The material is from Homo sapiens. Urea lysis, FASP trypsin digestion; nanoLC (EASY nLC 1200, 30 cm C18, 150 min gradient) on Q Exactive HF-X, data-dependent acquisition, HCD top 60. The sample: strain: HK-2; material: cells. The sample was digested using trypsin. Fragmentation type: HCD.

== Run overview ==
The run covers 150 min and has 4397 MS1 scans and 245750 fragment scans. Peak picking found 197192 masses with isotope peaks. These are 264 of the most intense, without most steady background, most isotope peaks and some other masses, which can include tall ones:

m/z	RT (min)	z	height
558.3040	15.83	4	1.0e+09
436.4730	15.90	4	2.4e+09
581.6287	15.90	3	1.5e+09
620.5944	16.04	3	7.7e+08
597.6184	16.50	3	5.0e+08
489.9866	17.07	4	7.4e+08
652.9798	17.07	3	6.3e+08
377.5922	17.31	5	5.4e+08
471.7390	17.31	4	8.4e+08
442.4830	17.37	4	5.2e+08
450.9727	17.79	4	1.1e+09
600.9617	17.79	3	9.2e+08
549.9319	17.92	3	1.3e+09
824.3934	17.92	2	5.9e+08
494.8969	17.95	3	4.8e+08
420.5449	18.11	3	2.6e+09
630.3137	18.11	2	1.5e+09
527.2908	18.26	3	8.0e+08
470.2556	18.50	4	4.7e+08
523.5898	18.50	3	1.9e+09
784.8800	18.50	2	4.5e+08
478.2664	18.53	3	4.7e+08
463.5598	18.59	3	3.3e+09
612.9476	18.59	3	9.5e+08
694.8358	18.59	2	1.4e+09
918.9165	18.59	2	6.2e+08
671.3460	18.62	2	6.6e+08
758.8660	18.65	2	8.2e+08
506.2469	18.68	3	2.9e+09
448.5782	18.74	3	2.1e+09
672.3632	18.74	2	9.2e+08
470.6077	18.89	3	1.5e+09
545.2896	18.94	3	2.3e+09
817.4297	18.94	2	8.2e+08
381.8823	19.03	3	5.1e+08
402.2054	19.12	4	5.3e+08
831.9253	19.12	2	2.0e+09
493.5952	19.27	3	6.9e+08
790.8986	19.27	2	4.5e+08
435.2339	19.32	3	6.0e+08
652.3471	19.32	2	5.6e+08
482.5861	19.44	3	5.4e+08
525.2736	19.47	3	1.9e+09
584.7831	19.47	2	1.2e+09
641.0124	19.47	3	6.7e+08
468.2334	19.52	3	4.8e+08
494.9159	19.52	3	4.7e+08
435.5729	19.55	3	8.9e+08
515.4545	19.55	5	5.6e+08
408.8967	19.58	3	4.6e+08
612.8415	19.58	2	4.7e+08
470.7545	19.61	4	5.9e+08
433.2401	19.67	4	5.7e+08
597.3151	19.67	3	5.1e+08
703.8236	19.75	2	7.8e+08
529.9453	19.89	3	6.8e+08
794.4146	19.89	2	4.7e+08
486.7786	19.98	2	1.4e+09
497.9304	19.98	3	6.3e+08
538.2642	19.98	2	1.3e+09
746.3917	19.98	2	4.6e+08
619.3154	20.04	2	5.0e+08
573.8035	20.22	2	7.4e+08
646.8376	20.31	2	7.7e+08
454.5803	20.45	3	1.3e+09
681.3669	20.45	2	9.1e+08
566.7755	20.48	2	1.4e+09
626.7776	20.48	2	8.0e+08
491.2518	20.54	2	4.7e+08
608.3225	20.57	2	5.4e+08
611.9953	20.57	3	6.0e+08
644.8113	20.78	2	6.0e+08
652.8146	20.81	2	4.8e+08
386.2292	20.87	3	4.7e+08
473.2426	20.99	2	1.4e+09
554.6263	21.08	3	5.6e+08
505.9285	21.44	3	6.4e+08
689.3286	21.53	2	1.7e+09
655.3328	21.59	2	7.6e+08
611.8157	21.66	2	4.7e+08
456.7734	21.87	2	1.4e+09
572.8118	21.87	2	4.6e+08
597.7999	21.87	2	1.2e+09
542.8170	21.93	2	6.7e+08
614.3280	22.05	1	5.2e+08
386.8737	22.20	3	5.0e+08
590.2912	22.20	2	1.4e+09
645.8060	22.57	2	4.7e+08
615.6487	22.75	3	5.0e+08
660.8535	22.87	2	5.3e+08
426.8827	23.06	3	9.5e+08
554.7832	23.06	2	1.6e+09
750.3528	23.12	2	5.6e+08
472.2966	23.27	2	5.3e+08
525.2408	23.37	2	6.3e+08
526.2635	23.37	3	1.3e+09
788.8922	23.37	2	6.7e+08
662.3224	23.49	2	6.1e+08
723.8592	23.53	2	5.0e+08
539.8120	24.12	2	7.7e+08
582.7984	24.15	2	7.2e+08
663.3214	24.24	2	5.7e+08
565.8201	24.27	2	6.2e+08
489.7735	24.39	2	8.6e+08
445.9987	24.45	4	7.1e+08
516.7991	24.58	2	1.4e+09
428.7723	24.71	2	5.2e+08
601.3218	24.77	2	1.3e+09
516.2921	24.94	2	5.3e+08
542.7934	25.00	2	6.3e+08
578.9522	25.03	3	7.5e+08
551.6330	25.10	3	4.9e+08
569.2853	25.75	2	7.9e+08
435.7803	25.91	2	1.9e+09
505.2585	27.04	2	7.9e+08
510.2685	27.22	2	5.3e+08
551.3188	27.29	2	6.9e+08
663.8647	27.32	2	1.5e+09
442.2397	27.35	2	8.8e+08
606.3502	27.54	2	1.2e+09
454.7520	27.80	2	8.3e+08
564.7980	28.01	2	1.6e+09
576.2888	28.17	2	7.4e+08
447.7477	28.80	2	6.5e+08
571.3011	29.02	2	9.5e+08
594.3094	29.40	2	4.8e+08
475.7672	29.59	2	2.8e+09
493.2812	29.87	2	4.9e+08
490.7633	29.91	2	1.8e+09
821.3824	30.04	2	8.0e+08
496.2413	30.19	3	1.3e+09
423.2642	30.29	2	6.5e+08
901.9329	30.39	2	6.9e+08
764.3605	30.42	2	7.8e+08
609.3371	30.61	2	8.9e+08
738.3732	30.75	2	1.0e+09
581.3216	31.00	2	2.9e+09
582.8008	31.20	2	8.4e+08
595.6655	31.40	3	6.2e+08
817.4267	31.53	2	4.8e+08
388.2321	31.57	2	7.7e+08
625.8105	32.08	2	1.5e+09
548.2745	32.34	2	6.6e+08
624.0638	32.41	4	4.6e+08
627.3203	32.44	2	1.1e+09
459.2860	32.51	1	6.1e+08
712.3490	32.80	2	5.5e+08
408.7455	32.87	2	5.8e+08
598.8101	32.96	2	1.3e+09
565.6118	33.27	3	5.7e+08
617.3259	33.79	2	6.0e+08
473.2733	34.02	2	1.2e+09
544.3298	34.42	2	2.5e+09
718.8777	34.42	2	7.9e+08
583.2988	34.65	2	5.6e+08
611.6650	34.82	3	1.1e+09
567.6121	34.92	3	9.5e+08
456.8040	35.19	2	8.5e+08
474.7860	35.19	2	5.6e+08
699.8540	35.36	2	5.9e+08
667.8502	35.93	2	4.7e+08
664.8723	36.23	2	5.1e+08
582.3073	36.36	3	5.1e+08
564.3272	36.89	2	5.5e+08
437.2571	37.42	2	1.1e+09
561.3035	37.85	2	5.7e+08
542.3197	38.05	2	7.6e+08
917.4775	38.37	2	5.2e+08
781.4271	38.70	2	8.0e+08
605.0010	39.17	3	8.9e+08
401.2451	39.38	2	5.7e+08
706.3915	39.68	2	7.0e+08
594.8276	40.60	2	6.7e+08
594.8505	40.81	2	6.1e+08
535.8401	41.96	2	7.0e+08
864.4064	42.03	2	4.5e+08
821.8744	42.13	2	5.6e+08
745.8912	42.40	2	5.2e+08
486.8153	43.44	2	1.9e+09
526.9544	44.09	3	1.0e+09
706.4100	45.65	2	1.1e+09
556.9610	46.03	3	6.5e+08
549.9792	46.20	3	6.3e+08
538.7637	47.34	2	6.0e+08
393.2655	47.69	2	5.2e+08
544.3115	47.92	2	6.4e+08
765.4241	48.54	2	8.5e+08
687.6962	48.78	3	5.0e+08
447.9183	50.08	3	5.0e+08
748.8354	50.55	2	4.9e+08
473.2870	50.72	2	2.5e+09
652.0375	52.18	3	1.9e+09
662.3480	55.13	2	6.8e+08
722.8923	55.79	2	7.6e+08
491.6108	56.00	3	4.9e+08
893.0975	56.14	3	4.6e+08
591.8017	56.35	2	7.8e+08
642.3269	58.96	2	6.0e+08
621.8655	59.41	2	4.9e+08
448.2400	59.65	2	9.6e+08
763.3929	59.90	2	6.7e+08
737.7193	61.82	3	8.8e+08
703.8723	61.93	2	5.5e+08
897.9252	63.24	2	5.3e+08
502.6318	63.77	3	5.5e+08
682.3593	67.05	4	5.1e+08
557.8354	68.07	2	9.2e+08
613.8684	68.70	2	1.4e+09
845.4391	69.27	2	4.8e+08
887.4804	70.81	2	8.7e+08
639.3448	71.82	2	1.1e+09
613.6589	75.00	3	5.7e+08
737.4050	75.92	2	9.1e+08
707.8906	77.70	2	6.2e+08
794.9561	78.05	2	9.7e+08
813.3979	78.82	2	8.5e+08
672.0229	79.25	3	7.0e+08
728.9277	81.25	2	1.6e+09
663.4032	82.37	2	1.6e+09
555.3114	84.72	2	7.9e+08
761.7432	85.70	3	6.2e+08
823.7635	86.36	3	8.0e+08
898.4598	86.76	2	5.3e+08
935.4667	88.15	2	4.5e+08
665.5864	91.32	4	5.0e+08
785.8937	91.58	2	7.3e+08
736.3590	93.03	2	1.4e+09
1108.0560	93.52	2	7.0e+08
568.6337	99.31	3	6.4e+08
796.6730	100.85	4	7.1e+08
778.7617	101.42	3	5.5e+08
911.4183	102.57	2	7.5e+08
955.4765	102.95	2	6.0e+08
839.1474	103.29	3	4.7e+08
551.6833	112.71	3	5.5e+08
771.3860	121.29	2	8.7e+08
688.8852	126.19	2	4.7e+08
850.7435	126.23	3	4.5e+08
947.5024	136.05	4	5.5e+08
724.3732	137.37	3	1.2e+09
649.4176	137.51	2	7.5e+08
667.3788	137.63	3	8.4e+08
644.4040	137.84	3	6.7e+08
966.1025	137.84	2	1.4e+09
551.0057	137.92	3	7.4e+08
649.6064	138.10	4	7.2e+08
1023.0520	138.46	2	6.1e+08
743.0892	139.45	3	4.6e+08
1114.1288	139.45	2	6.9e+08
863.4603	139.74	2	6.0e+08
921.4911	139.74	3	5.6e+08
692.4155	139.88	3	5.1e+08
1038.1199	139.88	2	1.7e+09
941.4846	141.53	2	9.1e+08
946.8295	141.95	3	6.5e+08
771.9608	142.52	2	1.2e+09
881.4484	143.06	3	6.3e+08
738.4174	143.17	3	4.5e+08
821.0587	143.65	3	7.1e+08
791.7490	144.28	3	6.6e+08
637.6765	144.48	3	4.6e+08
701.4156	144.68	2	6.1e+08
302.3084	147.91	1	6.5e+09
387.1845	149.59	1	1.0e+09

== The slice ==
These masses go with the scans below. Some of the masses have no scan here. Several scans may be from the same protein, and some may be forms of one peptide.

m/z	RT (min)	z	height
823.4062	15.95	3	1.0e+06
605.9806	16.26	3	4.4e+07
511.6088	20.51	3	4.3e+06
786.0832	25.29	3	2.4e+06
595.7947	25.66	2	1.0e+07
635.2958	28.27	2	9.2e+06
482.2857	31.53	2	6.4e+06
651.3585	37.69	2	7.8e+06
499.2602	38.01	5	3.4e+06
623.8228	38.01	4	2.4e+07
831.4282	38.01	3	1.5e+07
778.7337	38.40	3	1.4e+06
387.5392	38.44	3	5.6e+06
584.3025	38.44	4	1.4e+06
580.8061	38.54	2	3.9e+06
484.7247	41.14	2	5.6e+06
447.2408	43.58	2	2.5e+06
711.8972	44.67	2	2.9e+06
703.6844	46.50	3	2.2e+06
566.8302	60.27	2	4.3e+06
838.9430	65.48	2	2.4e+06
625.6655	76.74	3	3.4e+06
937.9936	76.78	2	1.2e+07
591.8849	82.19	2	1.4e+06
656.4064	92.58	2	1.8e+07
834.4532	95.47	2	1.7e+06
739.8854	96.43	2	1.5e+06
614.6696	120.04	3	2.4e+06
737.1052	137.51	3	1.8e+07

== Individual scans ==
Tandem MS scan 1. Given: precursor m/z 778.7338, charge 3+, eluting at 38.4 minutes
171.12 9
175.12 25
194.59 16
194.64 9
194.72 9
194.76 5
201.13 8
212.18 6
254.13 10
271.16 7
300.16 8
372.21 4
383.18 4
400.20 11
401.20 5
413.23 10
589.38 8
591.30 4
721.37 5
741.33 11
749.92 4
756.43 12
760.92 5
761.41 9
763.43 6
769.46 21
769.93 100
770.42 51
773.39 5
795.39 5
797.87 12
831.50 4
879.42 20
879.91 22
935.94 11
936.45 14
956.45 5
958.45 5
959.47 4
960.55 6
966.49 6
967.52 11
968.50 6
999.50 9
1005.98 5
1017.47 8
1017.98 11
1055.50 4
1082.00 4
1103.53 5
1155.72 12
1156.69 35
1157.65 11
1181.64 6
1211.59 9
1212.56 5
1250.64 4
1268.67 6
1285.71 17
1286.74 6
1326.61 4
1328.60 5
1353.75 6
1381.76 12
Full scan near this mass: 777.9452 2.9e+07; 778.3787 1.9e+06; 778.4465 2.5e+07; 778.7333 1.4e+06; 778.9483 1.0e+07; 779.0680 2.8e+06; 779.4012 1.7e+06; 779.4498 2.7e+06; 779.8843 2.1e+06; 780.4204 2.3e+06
Assignment: KPVVTFQAHDGPVYSMVSTDR
Chance of being right: 90%
Runners-up: none close
From: THO complex subunit 6 (THOC6, Q86W42)
Fragment annotation: 175.12 y1, 761.41 b14-H2O^2+, 770.42 b14^2+, 795.39 y7, 958.45 y8, 1103.53 y20^2+, 1211.59 y11, 1326.61 y12

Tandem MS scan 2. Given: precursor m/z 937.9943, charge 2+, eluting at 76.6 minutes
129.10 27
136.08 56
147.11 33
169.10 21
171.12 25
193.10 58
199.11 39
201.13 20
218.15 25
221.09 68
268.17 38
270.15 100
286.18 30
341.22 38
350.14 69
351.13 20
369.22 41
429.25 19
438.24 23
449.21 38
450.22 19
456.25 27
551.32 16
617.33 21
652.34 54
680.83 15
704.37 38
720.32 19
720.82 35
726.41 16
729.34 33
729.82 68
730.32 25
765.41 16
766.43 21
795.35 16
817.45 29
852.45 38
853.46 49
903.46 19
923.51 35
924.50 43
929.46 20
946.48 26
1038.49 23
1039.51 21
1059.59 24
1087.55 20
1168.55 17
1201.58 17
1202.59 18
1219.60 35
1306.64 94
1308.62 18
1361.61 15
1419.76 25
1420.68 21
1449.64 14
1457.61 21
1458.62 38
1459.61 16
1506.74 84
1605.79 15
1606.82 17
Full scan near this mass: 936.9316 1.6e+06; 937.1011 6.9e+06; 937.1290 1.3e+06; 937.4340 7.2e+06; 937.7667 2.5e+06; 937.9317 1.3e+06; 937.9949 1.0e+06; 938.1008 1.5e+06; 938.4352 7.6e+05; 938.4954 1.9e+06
Assignment: TPAVSISC(cam)LELSNNLEK
Chance of being right: 99%
Runners-up: none close
From: Proton-coupled zinc antiporter SLC30A1 (SLC30A1, Q9Y6M5)
Fragment annotation: 129.10 y1-H2O, 147.11 y1, 171.12 a2, 199.11 b2, 268.17 internal PAV, 270.15 b3, 341.22 a4, 369.22 b4, 438.24 b5-H2O, 456.25 b5, 551.32 b6-H2O, 617.33 y5, 704.37 y6, 817.45 y7, 929.46 prec-NH3^2+, 946.48 y8, 1059.59 y9, 1201.58 y10-H2O, 1202.59 y10-NH3, 1219.60 y10, 1306.64 y11, 1506.74 y13

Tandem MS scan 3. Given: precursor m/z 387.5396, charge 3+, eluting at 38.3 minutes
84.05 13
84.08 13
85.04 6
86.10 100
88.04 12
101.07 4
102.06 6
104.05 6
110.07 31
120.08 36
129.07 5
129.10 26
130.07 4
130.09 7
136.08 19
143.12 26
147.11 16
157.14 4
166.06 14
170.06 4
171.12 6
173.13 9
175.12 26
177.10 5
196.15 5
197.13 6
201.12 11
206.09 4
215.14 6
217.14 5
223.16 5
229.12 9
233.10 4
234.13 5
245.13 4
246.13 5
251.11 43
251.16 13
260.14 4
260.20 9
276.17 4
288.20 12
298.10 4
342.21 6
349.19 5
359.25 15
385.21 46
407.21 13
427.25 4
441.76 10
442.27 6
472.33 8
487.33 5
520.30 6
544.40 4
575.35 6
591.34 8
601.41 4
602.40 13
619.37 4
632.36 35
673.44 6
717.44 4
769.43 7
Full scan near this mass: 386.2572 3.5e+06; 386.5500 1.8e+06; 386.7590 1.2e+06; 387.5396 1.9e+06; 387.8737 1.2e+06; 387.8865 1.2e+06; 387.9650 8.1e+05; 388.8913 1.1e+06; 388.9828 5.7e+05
Assignment: DYIHC(cam)LALR
Chance of being right: 99%
Runners-up: none close
From: THO complex subunit 6 (THOC6, Q86W42)
Fragment annotation: 86.10 L/I immonium, 88.04 a1, 110.07 H immonium, 136.08 Y immonium, 175.12 y1, 251.11 a2, 288.20 y2, 298.10 internal HC(cam), 349.19 y8^3+, 359.25 y3, 385.21 y6^2+, 441.76 y7^2+, 472.33 y4, 632.36 y5, 769.43 y6

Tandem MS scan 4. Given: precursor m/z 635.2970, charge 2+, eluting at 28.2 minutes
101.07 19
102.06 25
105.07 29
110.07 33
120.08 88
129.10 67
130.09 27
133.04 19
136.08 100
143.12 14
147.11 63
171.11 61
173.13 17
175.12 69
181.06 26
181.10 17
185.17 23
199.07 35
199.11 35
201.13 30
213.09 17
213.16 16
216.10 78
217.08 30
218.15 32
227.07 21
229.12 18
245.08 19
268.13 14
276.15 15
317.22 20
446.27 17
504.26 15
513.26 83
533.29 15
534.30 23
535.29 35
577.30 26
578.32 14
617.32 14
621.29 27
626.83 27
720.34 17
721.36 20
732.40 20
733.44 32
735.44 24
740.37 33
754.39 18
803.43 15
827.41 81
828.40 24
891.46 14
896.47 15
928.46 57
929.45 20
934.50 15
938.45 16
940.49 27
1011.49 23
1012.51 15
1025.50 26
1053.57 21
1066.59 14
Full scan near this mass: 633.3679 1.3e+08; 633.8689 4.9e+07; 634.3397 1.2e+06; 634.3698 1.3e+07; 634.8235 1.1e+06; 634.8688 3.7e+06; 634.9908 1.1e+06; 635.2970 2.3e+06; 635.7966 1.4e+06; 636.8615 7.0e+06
Assignment: EDPTSYMEVAK
Chance of being right: 99%
Runners-up: none close
From: Proton-coupled zinc antiporter SLC30A1 (SLC30A1, Q9Y6M5)
Fragment annotation: 102.06 a1, 129.10 y1-H2O, 130.09 y1-NH3, 136.08 Y immonium, 147.11 y1, 201.13 y2-NH3, 217.08 a2, 218.15 y2, 227.07 b2-H2O, 245.08 b2, 317.22 y3, 504.26 y9-H2O^2+, 513.26 y9^2+, 577.30 y5, 740.37 y6, 827.41 y7, 928.46 y8, 1025.50 y9

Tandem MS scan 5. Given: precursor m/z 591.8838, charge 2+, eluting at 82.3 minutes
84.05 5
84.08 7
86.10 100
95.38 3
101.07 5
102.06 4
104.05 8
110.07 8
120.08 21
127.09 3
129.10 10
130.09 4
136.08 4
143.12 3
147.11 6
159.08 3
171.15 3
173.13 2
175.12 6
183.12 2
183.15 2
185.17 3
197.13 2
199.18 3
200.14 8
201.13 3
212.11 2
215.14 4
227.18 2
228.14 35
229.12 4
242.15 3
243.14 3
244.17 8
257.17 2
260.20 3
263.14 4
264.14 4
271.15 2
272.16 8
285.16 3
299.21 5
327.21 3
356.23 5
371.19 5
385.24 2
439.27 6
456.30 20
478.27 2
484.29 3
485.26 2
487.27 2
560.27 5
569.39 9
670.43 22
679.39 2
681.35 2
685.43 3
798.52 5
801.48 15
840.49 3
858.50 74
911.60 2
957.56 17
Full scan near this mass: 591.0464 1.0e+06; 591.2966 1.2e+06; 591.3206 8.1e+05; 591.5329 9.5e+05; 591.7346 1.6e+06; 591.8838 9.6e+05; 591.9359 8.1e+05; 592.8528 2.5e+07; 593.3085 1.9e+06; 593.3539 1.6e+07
Assignment: SALILLQTVPK
Chance of being right: 40%
Runners-up: none close
From: Proton-coupled zinc antiporter SLC30A1 (SLC30A1, Q9Y6M5), if the peptide is right
Fragment annotation: 84.05 Q-NH3 immonium, 84.08 K-NH3 immonium, 86.10 L/I immonium, 101.07 Q immonium, 129.10 y1-H2O, 130.09 y1-NH3, 147.11 y1, 159.08 b2, 244.17 y2, 272.16 b3, 385.24 b4, 456.30 y8^2+, 685.43 y6, 798.52 y7, 911.60 y8

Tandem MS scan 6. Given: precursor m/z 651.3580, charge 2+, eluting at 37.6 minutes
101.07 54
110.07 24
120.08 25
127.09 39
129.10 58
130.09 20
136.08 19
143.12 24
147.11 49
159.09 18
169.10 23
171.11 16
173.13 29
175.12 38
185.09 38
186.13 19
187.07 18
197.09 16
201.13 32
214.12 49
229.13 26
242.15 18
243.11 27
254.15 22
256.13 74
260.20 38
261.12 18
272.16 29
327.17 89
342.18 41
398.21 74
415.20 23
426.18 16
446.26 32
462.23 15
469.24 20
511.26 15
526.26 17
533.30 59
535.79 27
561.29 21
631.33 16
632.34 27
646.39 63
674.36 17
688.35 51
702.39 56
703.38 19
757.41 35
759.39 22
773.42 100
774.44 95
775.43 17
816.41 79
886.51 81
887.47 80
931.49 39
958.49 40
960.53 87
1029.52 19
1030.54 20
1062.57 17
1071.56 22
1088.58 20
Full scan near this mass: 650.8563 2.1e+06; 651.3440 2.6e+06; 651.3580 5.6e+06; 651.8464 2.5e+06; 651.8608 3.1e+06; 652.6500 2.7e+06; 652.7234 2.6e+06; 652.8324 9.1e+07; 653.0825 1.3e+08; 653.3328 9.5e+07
Assignment: VNQWQLSGELK
Chance of being right: 99%
Runners-up: none close
From: THO complex subunit 6 (THOC6, Q86W42)
Fragment annotation: 101.07 Q immonium, 129.10 y1-H2O, 130.09 y1-NH3, 147.11 y1, 159.09 W immonium, 186.13 a2, 197.09 b2-NH3, 214.12 b2, 260.20 y2, 342.18 b3, 446.26 y4, 533.30 y5, 535.79 y9-H2O^2+, 646.39 y6, 757.41 y7-NH3, 774.44 y7, 960.53 y8, 1071.56 y9-NH3, 1088.58 y9

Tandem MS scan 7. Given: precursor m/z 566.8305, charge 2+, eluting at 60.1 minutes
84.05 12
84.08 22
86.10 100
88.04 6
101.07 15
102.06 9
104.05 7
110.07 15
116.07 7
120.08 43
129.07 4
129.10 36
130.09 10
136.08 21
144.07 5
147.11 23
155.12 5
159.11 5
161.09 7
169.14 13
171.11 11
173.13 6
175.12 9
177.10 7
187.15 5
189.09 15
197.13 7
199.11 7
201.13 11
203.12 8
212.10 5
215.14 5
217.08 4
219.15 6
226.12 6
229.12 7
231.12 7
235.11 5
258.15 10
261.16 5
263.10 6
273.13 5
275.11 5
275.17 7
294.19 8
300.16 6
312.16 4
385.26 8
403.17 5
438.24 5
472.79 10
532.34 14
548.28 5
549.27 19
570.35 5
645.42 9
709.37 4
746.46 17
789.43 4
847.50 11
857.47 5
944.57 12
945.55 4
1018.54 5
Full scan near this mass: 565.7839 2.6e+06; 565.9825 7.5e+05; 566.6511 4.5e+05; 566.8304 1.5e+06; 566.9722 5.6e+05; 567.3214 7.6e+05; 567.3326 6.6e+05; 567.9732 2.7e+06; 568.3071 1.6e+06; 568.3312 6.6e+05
Assignment: STPTTIFPIR
Chance of being right: 99%
Runners-up: none close
From: THO complex subunit 6 (THOC6, Q86W42)
Fragment annotation: 86.10 L/I immonium, 120.08 F immonium, 161.09 a2, 175.12 y1, 189.09 b2, 258.15 a3, 385.26 y3, 472.79 y8^2+, 645.42 y5, 746.46 y6, 847.50 y7, 944.57 y8

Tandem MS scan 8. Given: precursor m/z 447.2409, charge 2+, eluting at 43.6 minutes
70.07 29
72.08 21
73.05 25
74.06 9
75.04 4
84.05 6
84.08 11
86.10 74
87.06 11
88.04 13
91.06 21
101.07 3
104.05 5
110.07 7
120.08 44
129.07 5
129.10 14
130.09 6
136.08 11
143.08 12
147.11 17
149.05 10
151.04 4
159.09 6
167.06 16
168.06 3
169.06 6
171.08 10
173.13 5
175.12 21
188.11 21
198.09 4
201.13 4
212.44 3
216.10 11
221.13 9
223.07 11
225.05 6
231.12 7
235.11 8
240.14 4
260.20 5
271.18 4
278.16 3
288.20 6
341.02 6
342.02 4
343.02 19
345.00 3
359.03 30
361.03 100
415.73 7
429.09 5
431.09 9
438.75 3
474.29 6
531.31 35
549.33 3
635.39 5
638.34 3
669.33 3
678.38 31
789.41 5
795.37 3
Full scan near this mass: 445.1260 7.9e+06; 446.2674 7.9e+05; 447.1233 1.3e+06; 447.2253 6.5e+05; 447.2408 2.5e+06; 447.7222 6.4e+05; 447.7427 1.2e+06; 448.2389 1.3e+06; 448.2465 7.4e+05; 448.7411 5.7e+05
Assignment: NTFGWIR
Chance of being right: 85%
Runners-up: none close
From: Proton-coupled zinc antiporter SLC30A1 (SLC30A1, Q9Y6M5)
Fragment annotation: 74.06 T immonium, 86.10 L/I immonium, 87.06 a1, 120.08 F immonium, 159.09 W immonium, 175.12 y1, 188.11 a2, 198.09 b2-H2O, 216.10 b2, 271.18 y2-NH3, 288.20 y2, 474.29 y3, 531.31 y4, 678.38 y5

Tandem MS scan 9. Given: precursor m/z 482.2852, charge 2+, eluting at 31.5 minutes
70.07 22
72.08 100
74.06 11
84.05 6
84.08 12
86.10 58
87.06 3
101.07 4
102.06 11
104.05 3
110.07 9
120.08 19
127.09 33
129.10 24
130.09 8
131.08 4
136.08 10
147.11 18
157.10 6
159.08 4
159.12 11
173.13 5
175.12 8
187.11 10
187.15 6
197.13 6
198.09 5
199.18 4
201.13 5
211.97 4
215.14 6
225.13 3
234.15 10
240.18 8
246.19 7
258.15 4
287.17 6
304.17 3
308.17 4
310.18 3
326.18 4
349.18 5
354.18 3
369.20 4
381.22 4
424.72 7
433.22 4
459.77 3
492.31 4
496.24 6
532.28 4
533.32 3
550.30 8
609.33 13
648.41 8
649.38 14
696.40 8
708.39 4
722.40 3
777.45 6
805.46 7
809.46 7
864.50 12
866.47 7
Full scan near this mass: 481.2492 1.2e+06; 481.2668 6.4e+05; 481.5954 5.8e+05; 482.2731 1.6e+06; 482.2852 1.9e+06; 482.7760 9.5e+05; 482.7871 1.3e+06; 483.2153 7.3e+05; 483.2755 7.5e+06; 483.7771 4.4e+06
Assignment: VSEGVFVVK
Chance of being right: 85%
Runners-up: none close
From: Lysosomal alpha-mannosidase (MAN2B1, O00754)
Fragment annotation: 72.08 V immonium, 84.05 E-H2O immonium, 84.08 K-NH3 immonium, 102.06 E immonium, 120.08 F immonium, 129.10 y1-H2O, 130.09 y1-NH3, 147.11 y1, 159.12 a2, 187.11 b2, 246.19 y2, 304.17 internal GVF, 433.22 internal EGVF, 492.31 y4, 648.41 y6, 777.45 y7, 864.50 y8

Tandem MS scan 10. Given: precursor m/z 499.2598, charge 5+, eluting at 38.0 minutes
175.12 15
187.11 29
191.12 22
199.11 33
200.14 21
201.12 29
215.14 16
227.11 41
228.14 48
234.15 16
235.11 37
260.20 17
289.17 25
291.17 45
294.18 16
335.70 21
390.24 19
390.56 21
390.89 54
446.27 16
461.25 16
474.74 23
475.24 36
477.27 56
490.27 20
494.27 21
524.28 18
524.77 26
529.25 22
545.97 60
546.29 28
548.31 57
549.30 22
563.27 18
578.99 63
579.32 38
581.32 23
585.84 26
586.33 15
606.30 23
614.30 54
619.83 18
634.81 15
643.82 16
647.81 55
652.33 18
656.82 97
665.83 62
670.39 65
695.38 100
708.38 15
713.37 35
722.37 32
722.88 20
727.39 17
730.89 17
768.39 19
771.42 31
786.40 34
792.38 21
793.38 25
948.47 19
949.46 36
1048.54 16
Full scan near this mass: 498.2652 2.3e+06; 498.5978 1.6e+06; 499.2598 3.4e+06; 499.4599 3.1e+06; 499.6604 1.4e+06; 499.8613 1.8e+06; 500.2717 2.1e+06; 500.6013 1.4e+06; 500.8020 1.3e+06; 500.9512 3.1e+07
Assignment: DVFHNHGIHATTIQPEFASVGSK
Chance of being right: 90%
Runners-up: none close
From: Proton-coupled zinc antiporter SLC30A1 (SLC30A1, Q9Y6M5)
Fragment annotation: 187.11 a2, 234.15 y2, 291.17 y3, 390.24 y4, 477.27 y5, 529.25 b9^2+, 548.31 y6, 606.30 b11-H2O^2+, 656.82 b12-H2O^2+, 665.83 b12^2+, 695.38 y7, 713.37 b13-H2O^2+, 722.37 b13^2+, 786.40 b14^2+

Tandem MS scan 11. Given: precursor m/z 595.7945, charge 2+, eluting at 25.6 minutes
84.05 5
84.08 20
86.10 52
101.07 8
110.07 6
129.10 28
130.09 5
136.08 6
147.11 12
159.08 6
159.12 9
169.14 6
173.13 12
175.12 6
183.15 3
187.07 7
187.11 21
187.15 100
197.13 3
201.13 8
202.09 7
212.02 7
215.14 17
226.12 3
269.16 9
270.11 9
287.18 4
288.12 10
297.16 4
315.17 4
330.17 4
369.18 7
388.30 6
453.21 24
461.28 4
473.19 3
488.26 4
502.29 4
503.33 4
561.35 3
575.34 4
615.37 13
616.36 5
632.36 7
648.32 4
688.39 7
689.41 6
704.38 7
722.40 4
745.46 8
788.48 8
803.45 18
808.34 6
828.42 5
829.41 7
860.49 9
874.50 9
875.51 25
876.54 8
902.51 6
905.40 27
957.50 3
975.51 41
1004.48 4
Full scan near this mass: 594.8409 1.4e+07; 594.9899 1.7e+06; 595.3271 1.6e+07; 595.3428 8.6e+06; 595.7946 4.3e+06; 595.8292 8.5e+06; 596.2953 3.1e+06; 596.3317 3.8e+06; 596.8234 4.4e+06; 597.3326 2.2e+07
Assignment: SVVPC(cam)ELAC(cam)R
Chance of being right: 99%
Runners-up: none close
From: Proton-coupled zinc antiporter SLC30A1 (SLC30A1, Q9Y6M5)
Fragment annotation: 84.05 E-H2O immonium, 86.10 L/I immonium, 159.12 a2, 175.12 y1, 187.11 b2, 453.21 y7^2+, 648.32 y5, 808.34 y6, 905.40 y7, 1004.48 y8

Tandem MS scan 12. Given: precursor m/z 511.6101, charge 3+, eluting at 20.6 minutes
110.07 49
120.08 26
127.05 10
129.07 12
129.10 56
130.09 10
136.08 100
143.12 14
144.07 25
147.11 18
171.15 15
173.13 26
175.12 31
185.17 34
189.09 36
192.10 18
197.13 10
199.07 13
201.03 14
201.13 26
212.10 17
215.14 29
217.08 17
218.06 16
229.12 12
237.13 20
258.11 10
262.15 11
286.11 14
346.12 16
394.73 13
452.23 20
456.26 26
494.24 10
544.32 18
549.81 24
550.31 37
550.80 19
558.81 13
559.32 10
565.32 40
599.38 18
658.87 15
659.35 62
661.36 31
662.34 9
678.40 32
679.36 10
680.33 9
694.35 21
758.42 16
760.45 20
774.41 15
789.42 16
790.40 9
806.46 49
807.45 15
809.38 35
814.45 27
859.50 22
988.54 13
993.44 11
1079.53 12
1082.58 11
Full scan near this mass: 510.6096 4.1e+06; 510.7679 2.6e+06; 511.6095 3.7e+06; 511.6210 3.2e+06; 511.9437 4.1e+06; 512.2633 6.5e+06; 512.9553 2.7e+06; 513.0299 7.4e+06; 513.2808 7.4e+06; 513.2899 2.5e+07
Assignment: DTSIQEVVSRPSSK
Chance of being right: 90%
Runners-up: none close
From: MAP7 domain-containing protein 3 (MAP7D3, Q8IWC1)
Fragment annotation: 129.10 y1-H2O, 130.09 y1-NH3, 147.11 y1, 189.09 a2, 199.07 b2-H2O, 217.08 b2, 286.11 b3-H2O, 549.81 y10-H2O^2+, 558.81 y10^2+, 658.87 y12^2+, 661.36 y6, 859.50 y8, 988.54 y9

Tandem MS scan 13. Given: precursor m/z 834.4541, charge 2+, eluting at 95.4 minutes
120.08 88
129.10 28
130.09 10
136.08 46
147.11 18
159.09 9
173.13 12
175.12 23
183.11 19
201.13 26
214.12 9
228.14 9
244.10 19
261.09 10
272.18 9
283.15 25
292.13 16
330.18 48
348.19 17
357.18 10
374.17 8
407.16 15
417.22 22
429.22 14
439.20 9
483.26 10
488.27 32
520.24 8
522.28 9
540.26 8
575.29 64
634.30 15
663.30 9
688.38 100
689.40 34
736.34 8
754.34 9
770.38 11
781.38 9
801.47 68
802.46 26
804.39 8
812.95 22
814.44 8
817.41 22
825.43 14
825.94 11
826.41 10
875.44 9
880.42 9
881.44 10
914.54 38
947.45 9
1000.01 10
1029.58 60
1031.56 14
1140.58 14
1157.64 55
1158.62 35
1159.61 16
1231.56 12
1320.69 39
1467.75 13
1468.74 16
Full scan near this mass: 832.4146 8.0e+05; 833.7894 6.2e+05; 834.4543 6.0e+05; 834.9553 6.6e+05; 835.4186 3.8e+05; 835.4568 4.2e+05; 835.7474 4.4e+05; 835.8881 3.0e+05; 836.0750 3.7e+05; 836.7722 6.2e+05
Assignment: VTFYQDLILSAGQGR
Chance of being right: 99%
Runners-up: none close
From: THO complex subunit 6 (THOC6, Q86W42)
Fragment annotation: 120.08 F immonium, 136.08 Y immonium, 173.13 a2, 175.12 y1, 183.11 b2-H2O, 201.13 b2, 244.10 internal QD, 292.13 internal YQ, 330.18 b3-H2O, 348.19 b3, 357.18 internal QDL, 407.16 internal YQD, 417.22 y4, 439.20 internal FYQ, 488.27 y5, 520.24 internal YQDL, 575.29 y6, 688.38 y7, 736.34 b6-H2O, 754.34 b6, 801.47 y8, 825.43 prec-H2O^2+, 825.94 prec-NH3^2+, 914.54 y9, 1029.58 y10, 1140.58 y11-NH3, 1157.64 y11, 1320.69 y12, 1467.75 y13

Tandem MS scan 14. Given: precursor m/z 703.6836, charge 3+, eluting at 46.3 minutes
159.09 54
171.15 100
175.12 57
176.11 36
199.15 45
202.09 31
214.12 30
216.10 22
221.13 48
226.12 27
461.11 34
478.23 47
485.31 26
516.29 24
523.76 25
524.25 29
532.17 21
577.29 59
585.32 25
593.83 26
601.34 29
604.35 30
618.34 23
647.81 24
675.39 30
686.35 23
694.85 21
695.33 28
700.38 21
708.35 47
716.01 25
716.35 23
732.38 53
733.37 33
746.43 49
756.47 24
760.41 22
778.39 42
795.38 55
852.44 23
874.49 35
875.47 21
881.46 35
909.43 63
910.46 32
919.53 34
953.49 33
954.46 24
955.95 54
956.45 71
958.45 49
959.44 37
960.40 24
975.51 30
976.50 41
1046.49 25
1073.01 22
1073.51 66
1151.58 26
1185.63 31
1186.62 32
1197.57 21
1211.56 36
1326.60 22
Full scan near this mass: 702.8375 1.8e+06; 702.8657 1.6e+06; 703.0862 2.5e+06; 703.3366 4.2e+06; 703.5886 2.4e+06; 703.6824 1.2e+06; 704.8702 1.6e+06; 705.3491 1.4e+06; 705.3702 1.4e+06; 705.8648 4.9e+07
Relative to scan 1, the neutral mass is about 225.15 Da lighter. Recurring here: scan 1's y1, y7, y8 and y12.
Assignment: VVTFQAHDGPVYSMVSTDR
Chance of being right: 99%
Runners-up: none close
From: THO complex subunit 6 (THOC6, Q86W42)
Fragment annotation: 171.15 a2, 175.12 y1, 199.15 b2, 478.23 y4, 577.29 y5, 708.35 y6, 795.38 y7, 910.46 b17^2+, 955.95 y17^2+, 956.45 y17^2+ M+1, 958.45 y8, 959.44 b18-NH3^2+, 1151.58 b11, 1211.56 y11, 1326.60 y12

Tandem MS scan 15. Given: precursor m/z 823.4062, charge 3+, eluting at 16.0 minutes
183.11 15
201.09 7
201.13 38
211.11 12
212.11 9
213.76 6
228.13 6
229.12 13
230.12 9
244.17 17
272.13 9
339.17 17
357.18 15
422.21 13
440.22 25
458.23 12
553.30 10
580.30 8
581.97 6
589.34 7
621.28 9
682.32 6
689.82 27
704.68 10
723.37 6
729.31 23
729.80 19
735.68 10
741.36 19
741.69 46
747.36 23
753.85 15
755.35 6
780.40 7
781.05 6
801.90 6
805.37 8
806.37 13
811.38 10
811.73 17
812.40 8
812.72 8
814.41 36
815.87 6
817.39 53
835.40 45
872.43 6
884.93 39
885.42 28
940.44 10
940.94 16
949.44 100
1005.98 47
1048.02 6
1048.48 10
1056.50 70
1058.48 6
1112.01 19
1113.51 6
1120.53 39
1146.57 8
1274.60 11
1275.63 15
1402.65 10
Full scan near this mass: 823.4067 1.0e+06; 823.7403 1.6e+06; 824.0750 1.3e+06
Assignment: EVQTIEVYKHEEC(cam)SRPHNGR
Chance of being right: 99%
Runners-up: none close
From: THO complex subunit 6 (THOC6, Q86W42)
Fragment annotation: 201.13 a2, 211.11 b2-H2O, 212.11 internal QT-H2O, 228.13 internal VQ, 229.12 b2, 230.12 internal QT, 339.17 b3-H2O, 357.18 b3, 440.22 b4-H2O, 458.23 b4, 553.30 b5-H2O, 580.30 y5, 621.28 y10^2+, 689.82 y11^2+, 704.68 y17^3+, 747.36 y18^3+, 753.85 y12^2+, 817.39 prec-H2O^3+, 835.40 y13^2+, 884.93 y14^2+, 940.44 y15-H2O^2+, 940.94 y15-NH3^2+, 949.44 y15^2+, 1005.98 y16^2+, 1048.02 y17-NH3^2+, 1056.50 y17^2+, 1112.01 y18-NH3^2+, 1120.53 y18^2+

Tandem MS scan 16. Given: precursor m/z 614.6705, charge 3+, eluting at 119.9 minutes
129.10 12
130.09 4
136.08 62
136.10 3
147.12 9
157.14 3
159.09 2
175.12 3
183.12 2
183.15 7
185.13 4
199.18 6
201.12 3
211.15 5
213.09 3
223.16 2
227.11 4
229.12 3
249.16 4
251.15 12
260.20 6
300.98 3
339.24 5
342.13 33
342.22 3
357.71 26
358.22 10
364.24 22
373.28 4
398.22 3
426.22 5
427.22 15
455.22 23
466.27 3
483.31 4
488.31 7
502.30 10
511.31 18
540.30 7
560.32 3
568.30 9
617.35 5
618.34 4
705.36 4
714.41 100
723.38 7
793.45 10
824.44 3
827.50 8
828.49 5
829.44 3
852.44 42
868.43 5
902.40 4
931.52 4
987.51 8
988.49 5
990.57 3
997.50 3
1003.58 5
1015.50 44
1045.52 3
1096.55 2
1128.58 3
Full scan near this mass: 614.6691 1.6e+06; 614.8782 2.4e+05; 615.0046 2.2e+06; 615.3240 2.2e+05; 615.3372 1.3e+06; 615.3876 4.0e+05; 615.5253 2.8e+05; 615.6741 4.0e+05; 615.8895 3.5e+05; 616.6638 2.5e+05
Assignment: LHLFPDEYIPEDILK
Chance of being right: 99%
Runners-up: none close
From: Large ribosomal subunit protein uL13m (MRPL13, Q9BYD1)
Fragment annotation: 129.10 y1-H2O, 130.09 y1-NH3, 136.08 Y immonium, 147.12 y1, 211.15 internal IP, 213.09 internal PD, 223.16 a2, 227.11 internal PE, 229.12 internal DI, 251.15 b2, 260.20 y2, 342.13 internal PDE, 357.71 y6^2+, 358.22 internal LFP, 364.24 b3, 373.28 y3, 398.22 internal HLF, 455.22 internal IPED, 488.31 y4, 511.31 b4, 568.30 internal PEDIL, 617.35 y5, 714.41 y6, 723.38 b6, 824.44 a7, 827.50 y7, 852.44 b7, 987.51 a8, 990.57 y8, 997.50 b8-H2O, 1015.50 b8, 1128.58 b9

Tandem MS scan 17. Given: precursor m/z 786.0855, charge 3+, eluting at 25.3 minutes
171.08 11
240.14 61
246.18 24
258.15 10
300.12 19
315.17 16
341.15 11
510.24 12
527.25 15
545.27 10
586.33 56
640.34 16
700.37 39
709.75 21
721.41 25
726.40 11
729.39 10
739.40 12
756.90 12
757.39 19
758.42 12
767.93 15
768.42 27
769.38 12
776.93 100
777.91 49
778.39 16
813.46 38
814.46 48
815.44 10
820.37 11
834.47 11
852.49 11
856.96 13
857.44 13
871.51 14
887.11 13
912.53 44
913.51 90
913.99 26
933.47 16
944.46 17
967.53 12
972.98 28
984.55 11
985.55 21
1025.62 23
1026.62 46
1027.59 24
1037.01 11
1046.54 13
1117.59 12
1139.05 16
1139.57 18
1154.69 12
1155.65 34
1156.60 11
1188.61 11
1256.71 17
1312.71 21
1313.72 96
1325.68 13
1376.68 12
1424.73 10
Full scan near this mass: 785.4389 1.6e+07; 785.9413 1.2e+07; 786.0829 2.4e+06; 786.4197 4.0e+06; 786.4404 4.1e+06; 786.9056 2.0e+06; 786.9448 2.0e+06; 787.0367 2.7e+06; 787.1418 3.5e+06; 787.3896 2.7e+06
Assignment: SSENILTVHEQANVESLKETK
Chance of being right: 60%
Runners-up: GEIVNMLEGSGRQSRNLKPDR (prob. 5%)
From: Deoxynucleotidyltransferase terminal-interacting protein 2 (DNTTIP2, Q5QJE6), if the peptide is right
Fragment annotation (first sequence): 756.90 y13^2+, 834.47 y7

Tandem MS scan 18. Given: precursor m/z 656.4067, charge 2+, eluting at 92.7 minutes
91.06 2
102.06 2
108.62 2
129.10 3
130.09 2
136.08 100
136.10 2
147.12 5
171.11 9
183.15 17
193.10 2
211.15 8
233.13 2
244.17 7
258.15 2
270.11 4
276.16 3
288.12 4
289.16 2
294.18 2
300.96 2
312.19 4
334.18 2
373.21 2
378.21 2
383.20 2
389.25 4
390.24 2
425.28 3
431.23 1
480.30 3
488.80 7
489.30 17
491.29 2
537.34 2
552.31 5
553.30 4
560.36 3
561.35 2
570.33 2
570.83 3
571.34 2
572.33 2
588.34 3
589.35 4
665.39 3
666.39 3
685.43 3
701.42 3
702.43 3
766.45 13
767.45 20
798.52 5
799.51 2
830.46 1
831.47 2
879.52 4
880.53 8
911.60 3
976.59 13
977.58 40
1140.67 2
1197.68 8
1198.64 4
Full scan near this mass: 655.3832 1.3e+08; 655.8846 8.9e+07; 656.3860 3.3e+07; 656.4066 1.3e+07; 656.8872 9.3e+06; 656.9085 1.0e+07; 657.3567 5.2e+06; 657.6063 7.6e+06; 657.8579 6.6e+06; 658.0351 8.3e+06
Assignment: ESALILLQTVPK
Chance of being right: 90%
Runners-up: none close
From: Proton-coupled zinc antiporter SLC30A1 (SLC30A1, Q9Y6M5)
Fragment annotation: 102.06 a1, 129.10 y1-H2O, 130.09 y1-NH3, 147.12 y1, 244.17 y2, 270.11 b3-H2O, 288.12 b3, 383.20 b4-H2O, 572.33 y5, 685.43 y6, 798.52 y7, 911.60 y8

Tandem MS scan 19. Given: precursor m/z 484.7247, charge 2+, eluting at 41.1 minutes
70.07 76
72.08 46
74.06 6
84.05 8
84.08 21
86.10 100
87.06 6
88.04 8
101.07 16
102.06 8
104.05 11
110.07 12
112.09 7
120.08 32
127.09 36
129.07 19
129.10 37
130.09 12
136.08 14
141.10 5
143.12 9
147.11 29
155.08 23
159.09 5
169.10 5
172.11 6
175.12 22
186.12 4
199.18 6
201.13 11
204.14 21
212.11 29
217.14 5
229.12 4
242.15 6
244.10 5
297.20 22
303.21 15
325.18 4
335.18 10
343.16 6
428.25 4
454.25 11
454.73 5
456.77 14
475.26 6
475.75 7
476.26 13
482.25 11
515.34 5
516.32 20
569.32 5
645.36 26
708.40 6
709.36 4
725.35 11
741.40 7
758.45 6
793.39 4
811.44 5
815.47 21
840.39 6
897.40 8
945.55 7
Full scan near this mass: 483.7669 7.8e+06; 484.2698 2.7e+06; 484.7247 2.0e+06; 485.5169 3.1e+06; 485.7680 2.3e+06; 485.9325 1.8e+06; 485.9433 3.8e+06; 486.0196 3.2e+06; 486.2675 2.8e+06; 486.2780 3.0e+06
Assignment: AGDGWFGMK
Chance of being right: 90%
Runners-up: none close
From: Deoxynucleotidyltransferase terminal-interacting protein 2 (DNTTIP2, Q5QJE6)
Fragment annotation: 84.08 K-NH3 immonium, 88.04 D immonium, 101.07 a2, 104.05 M immonium, 120.08 F immonium, 129.07 b2, 129.10 y1-H2O, 130.09 y1-NH3, 147.11 y1, 159.09 W immonium, 244.10 b3, 335.18 y3, 482.25 y4, 725.35 y6, 840.39 y7, 897.40 y8

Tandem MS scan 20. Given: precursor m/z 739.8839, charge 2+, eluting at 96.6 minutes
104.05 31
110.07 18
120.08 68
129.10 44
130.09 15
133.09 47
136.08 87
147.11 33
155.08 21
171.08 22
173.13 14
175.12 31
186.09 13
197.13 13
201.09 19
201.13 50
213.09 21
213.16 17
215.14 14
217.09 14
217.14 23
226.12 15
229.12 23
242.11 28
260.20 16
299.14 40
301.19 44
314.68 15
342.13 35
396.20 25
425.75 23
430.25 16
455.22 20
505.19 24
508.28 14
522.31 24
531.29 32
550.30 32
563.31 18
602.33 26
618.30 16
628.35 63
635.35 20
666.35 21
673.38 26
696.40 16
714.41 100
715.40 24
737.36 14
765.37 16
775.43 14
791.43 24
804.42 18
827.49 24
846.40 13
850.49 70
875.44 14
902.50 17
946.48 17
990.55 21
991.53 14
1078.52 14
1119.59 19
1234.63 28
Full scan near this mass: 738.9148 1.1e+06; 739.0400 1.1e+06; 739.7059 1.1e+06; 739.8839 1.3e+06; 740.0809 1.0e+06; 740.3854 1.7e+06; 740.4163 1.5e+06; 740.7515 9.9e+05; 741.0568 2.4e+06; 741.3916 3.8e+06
Relative to scan 16, this peptide measures about 363.24 Da lighter. Recurring here: that scan's y1, y2, y6, y7 and y8.
Assignment: FPDEYIPEDILK
Chance of being right: 99%
Runners-up: none close
From: Large ribosomal subunit protein uL13m (MRPL13, Q9BYD1)
Fragment annotation: 120.08 F immonium, 129.10 y1-H2O, 130.09 y1-NH3, 136.08 Y immonium, 147.11 y1, 217.14 a2, 260.20 y2, 342.13 internal PDE, 666.35 y11^2+, 696.40 y6-H2O, 714.41 y6, 827.49 y7, 990.55 y8, 1119.59 y9, 1234.63 y10

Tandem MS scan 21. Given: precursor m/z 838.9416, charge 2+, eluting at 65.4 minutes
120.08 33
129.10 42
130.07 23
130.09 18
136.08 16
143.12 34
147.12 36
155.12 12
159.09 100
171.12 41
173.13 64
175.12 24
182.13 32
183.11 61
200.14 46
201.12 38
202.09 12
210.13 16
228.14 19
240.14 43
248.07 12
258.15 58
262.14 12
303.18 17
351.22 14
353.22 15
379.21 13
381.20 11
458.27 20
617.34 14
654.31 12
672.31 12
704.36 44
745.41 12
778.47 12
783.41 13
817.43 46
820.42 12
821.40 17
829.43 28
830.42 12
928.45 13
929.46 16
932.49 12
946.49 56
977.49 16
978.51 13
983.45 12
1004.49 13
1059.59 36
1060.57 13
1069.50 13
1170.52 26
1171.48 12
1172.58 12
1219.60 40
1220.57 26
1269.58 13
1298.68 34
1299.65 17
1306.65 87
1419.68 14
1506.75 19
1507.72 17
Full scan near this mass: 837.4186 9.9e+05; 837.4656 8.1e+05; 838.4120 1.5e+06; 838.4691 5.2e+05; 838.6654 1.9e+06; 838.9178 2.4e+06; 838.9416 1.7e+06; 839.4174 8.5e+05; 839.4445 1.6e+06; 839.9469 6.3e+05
Compared with scan 2, this peptide measures about 198.11 Da lighter. Recurring here: scan 2's y5, y6, y7, y8, y9, y10, y11 and y13. Shifted by that mass: scan 2's b4 to 171.12 (b2 here), b5 to 258.15 (b3 here).
Assignment: AVSISC(cam)LELSNNLEK
Chance of being right: 99%
Runners-up: none close
From: Proton-coupled zinc antiporter SLC30A1 (SLC30A1, Q9Y6M5)
Fragment annotation: 129.10 y1-H2O, 130.09 y1-NH3, 143.12 a2, 147.12 y1, 171.12 b2, 240.14 b3-H2O, 258.15 b3, 353.22 b4-H2O, 458.27 b5, 617.34 y5, 704.36 y6, 817.43 y7, 830.42 prec-NH3^2+, 929.46 y8-NH3, 946.49 y8, 1059.59 y9, 1219.60 y10, 1306.65 y11, 1506.75 y13

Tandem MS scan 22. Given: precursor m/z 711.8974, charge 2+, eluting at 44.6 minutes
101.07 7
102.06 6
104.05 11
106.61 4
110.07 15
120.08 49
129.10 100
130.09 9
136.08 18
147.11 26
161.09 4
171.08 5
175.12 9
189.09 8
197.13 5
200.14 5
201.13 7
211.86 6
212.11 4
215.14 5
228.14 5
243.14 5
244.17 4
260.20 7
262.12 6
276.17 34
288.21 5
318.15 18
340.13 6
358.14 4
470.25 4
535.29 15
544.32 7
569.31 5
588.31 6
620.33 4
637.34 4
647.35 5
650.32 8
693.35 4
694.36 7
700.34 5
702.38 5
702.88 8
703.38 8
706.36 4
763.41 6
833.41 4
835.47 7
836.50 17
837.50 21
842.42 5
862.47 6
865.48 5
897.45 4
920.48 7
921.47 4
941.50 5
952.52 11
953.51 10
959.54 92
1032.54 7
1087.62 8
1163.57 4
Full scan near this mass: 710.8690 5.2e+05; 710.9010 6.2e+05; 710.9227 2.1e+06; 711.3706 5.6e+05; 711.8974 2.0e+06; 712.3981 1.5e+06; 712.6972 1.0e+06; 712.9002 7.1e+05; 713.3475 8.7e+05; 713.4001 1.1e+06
Assignment: STFKPVIDGSMLK
Chance of being right: 99%
Runners-up: none close
From: MAP7 domain-containing protein 3 (MAP7D3, Q8IWC1)
Fragment annotation: 104.05 M immonium, 120.08 F immonium, 129.10 y1-H2O, 130.09 y1-NH3, 147.11 y1, 161.09 a2, 171.08 b2-H2O, 189.09 b2, 260.20 y2, 276.17 internal FK, 318.15 b3-H2O, 535.29 y5, 544.32 y10^2+, 650.32 y6, 702.88 prec-H2O^2+, 703.38 prec-NH3^2+, 763.41 y7, 862.47 y8, 941.50 y9-H2O, 959.54 y9, 1032.54 b10, 1087.62 y10, 1163.57 b11

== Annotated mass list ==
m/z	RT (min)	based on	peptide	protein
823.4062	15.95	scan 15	EVQTIEVYKHEEC(cam)SRPHNGR	THOC6
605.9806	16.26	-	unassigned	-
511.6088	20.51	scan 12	DTSIQEVVSRPSSK	MAP7D3
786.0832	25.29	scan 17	SSENILTVHEQANVESLKETK (uncertain)	DNTTIP2, if the peptide is right
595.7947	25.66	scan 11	SVVPC(cam)ELAC(cam)R	SLC30A1
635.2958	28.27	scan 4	EDPTSYMEVAK	SLC30A1
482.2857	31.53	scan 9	VSEGVFVVK	MAN2B1
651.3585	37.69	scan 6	VNQWQLSGELK	THOC6
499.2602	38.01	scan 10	DVFHNHGIHATTIQPEFASVGSK	SLC30A1
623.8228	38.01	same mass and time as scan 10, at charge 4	DVFHNHGIHATTIQPEFASVGSK	SLC30A1
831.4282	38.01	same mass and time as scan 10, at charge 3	DVFHNHGIHATTIQPEFASVGSK	SLC30A1
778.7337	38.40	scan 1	KPVVTFQAHDGPVYSMVSTDR	THOC6
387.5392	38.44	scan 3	DYIHC(cam)LALR	THOC6
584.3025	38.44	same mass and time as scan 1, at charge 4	KPVVTFQAHDGPVYSMVSTDR	THOC6
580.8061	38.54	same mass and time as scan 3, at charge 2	DYIHC(cam)LALR	THOC6
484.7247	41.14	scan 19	AGDGWFGMK	DNTTIP2
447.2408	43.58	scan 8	NTFGWIR	SLC30A1
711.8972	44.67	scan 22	STFKPVIDGSMLK	MAP7D3
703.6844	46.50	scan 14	VVTFQAHDGPVYSMVSTDR	THOC6
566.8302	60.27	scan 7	STPTTIFPIR	THOC6
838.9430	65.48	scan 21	AVSISC(cam)LELSNNLEK	SLC30A1
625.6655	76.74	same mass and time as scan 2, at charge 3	TPAVSISC(cam)LELSNNLEK	SLC30A1
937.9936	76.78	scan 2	TPAVSISC(cam)LELSNNLEK	SLC30A1
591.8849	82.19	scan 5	SALILLQTVPK (only a guess)	SLC30A1, if the peptide is right
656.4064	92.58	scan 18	ESALILLQTVPK	SLC30A1
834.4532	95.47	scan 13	VTFYQDLILSAGQGR	THOC6
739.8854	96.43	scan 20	FPDEYIPEDILK	MRPL13
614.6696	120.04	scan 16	LHLFPDEYIPEDILK	MRPL13
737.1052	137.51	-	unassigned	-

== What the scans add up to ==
- Scans 1, 3, 6, 7, 13, 14 and 15: 7 peptides of THO complex subunit 6 (THOC6, Q86W42). These scans cover residues 67-87, 169-177, 202-221, 249-258, 264-278 and 280-290 of its 341 residues.
- Scans 2, 4, 8, 10, 11, 18 and 21: 7 peptides of Proton-coupled zinc antiporter SLC30A1 (SLC30A1, Q9Y6M5). These scans cover residues 70-76, 338-349, 391-401, 405-427, 429-438 and 462-478 of its 507 residues. Scan 5 may belong here too.
- Scans 12 and 22: 2 peptides of MAP7 domain-containing protein 3 (MAP7D3, Q8IWC1). These scans cover residues 52-64 and 820-833 of its 876 residues.
- Scans 16 and 20: 2 peptides of Large ribosomal subunit protein uL13m (MRPL13, Q9BYD1). These scans cover residues 125-139 of its 178 residues.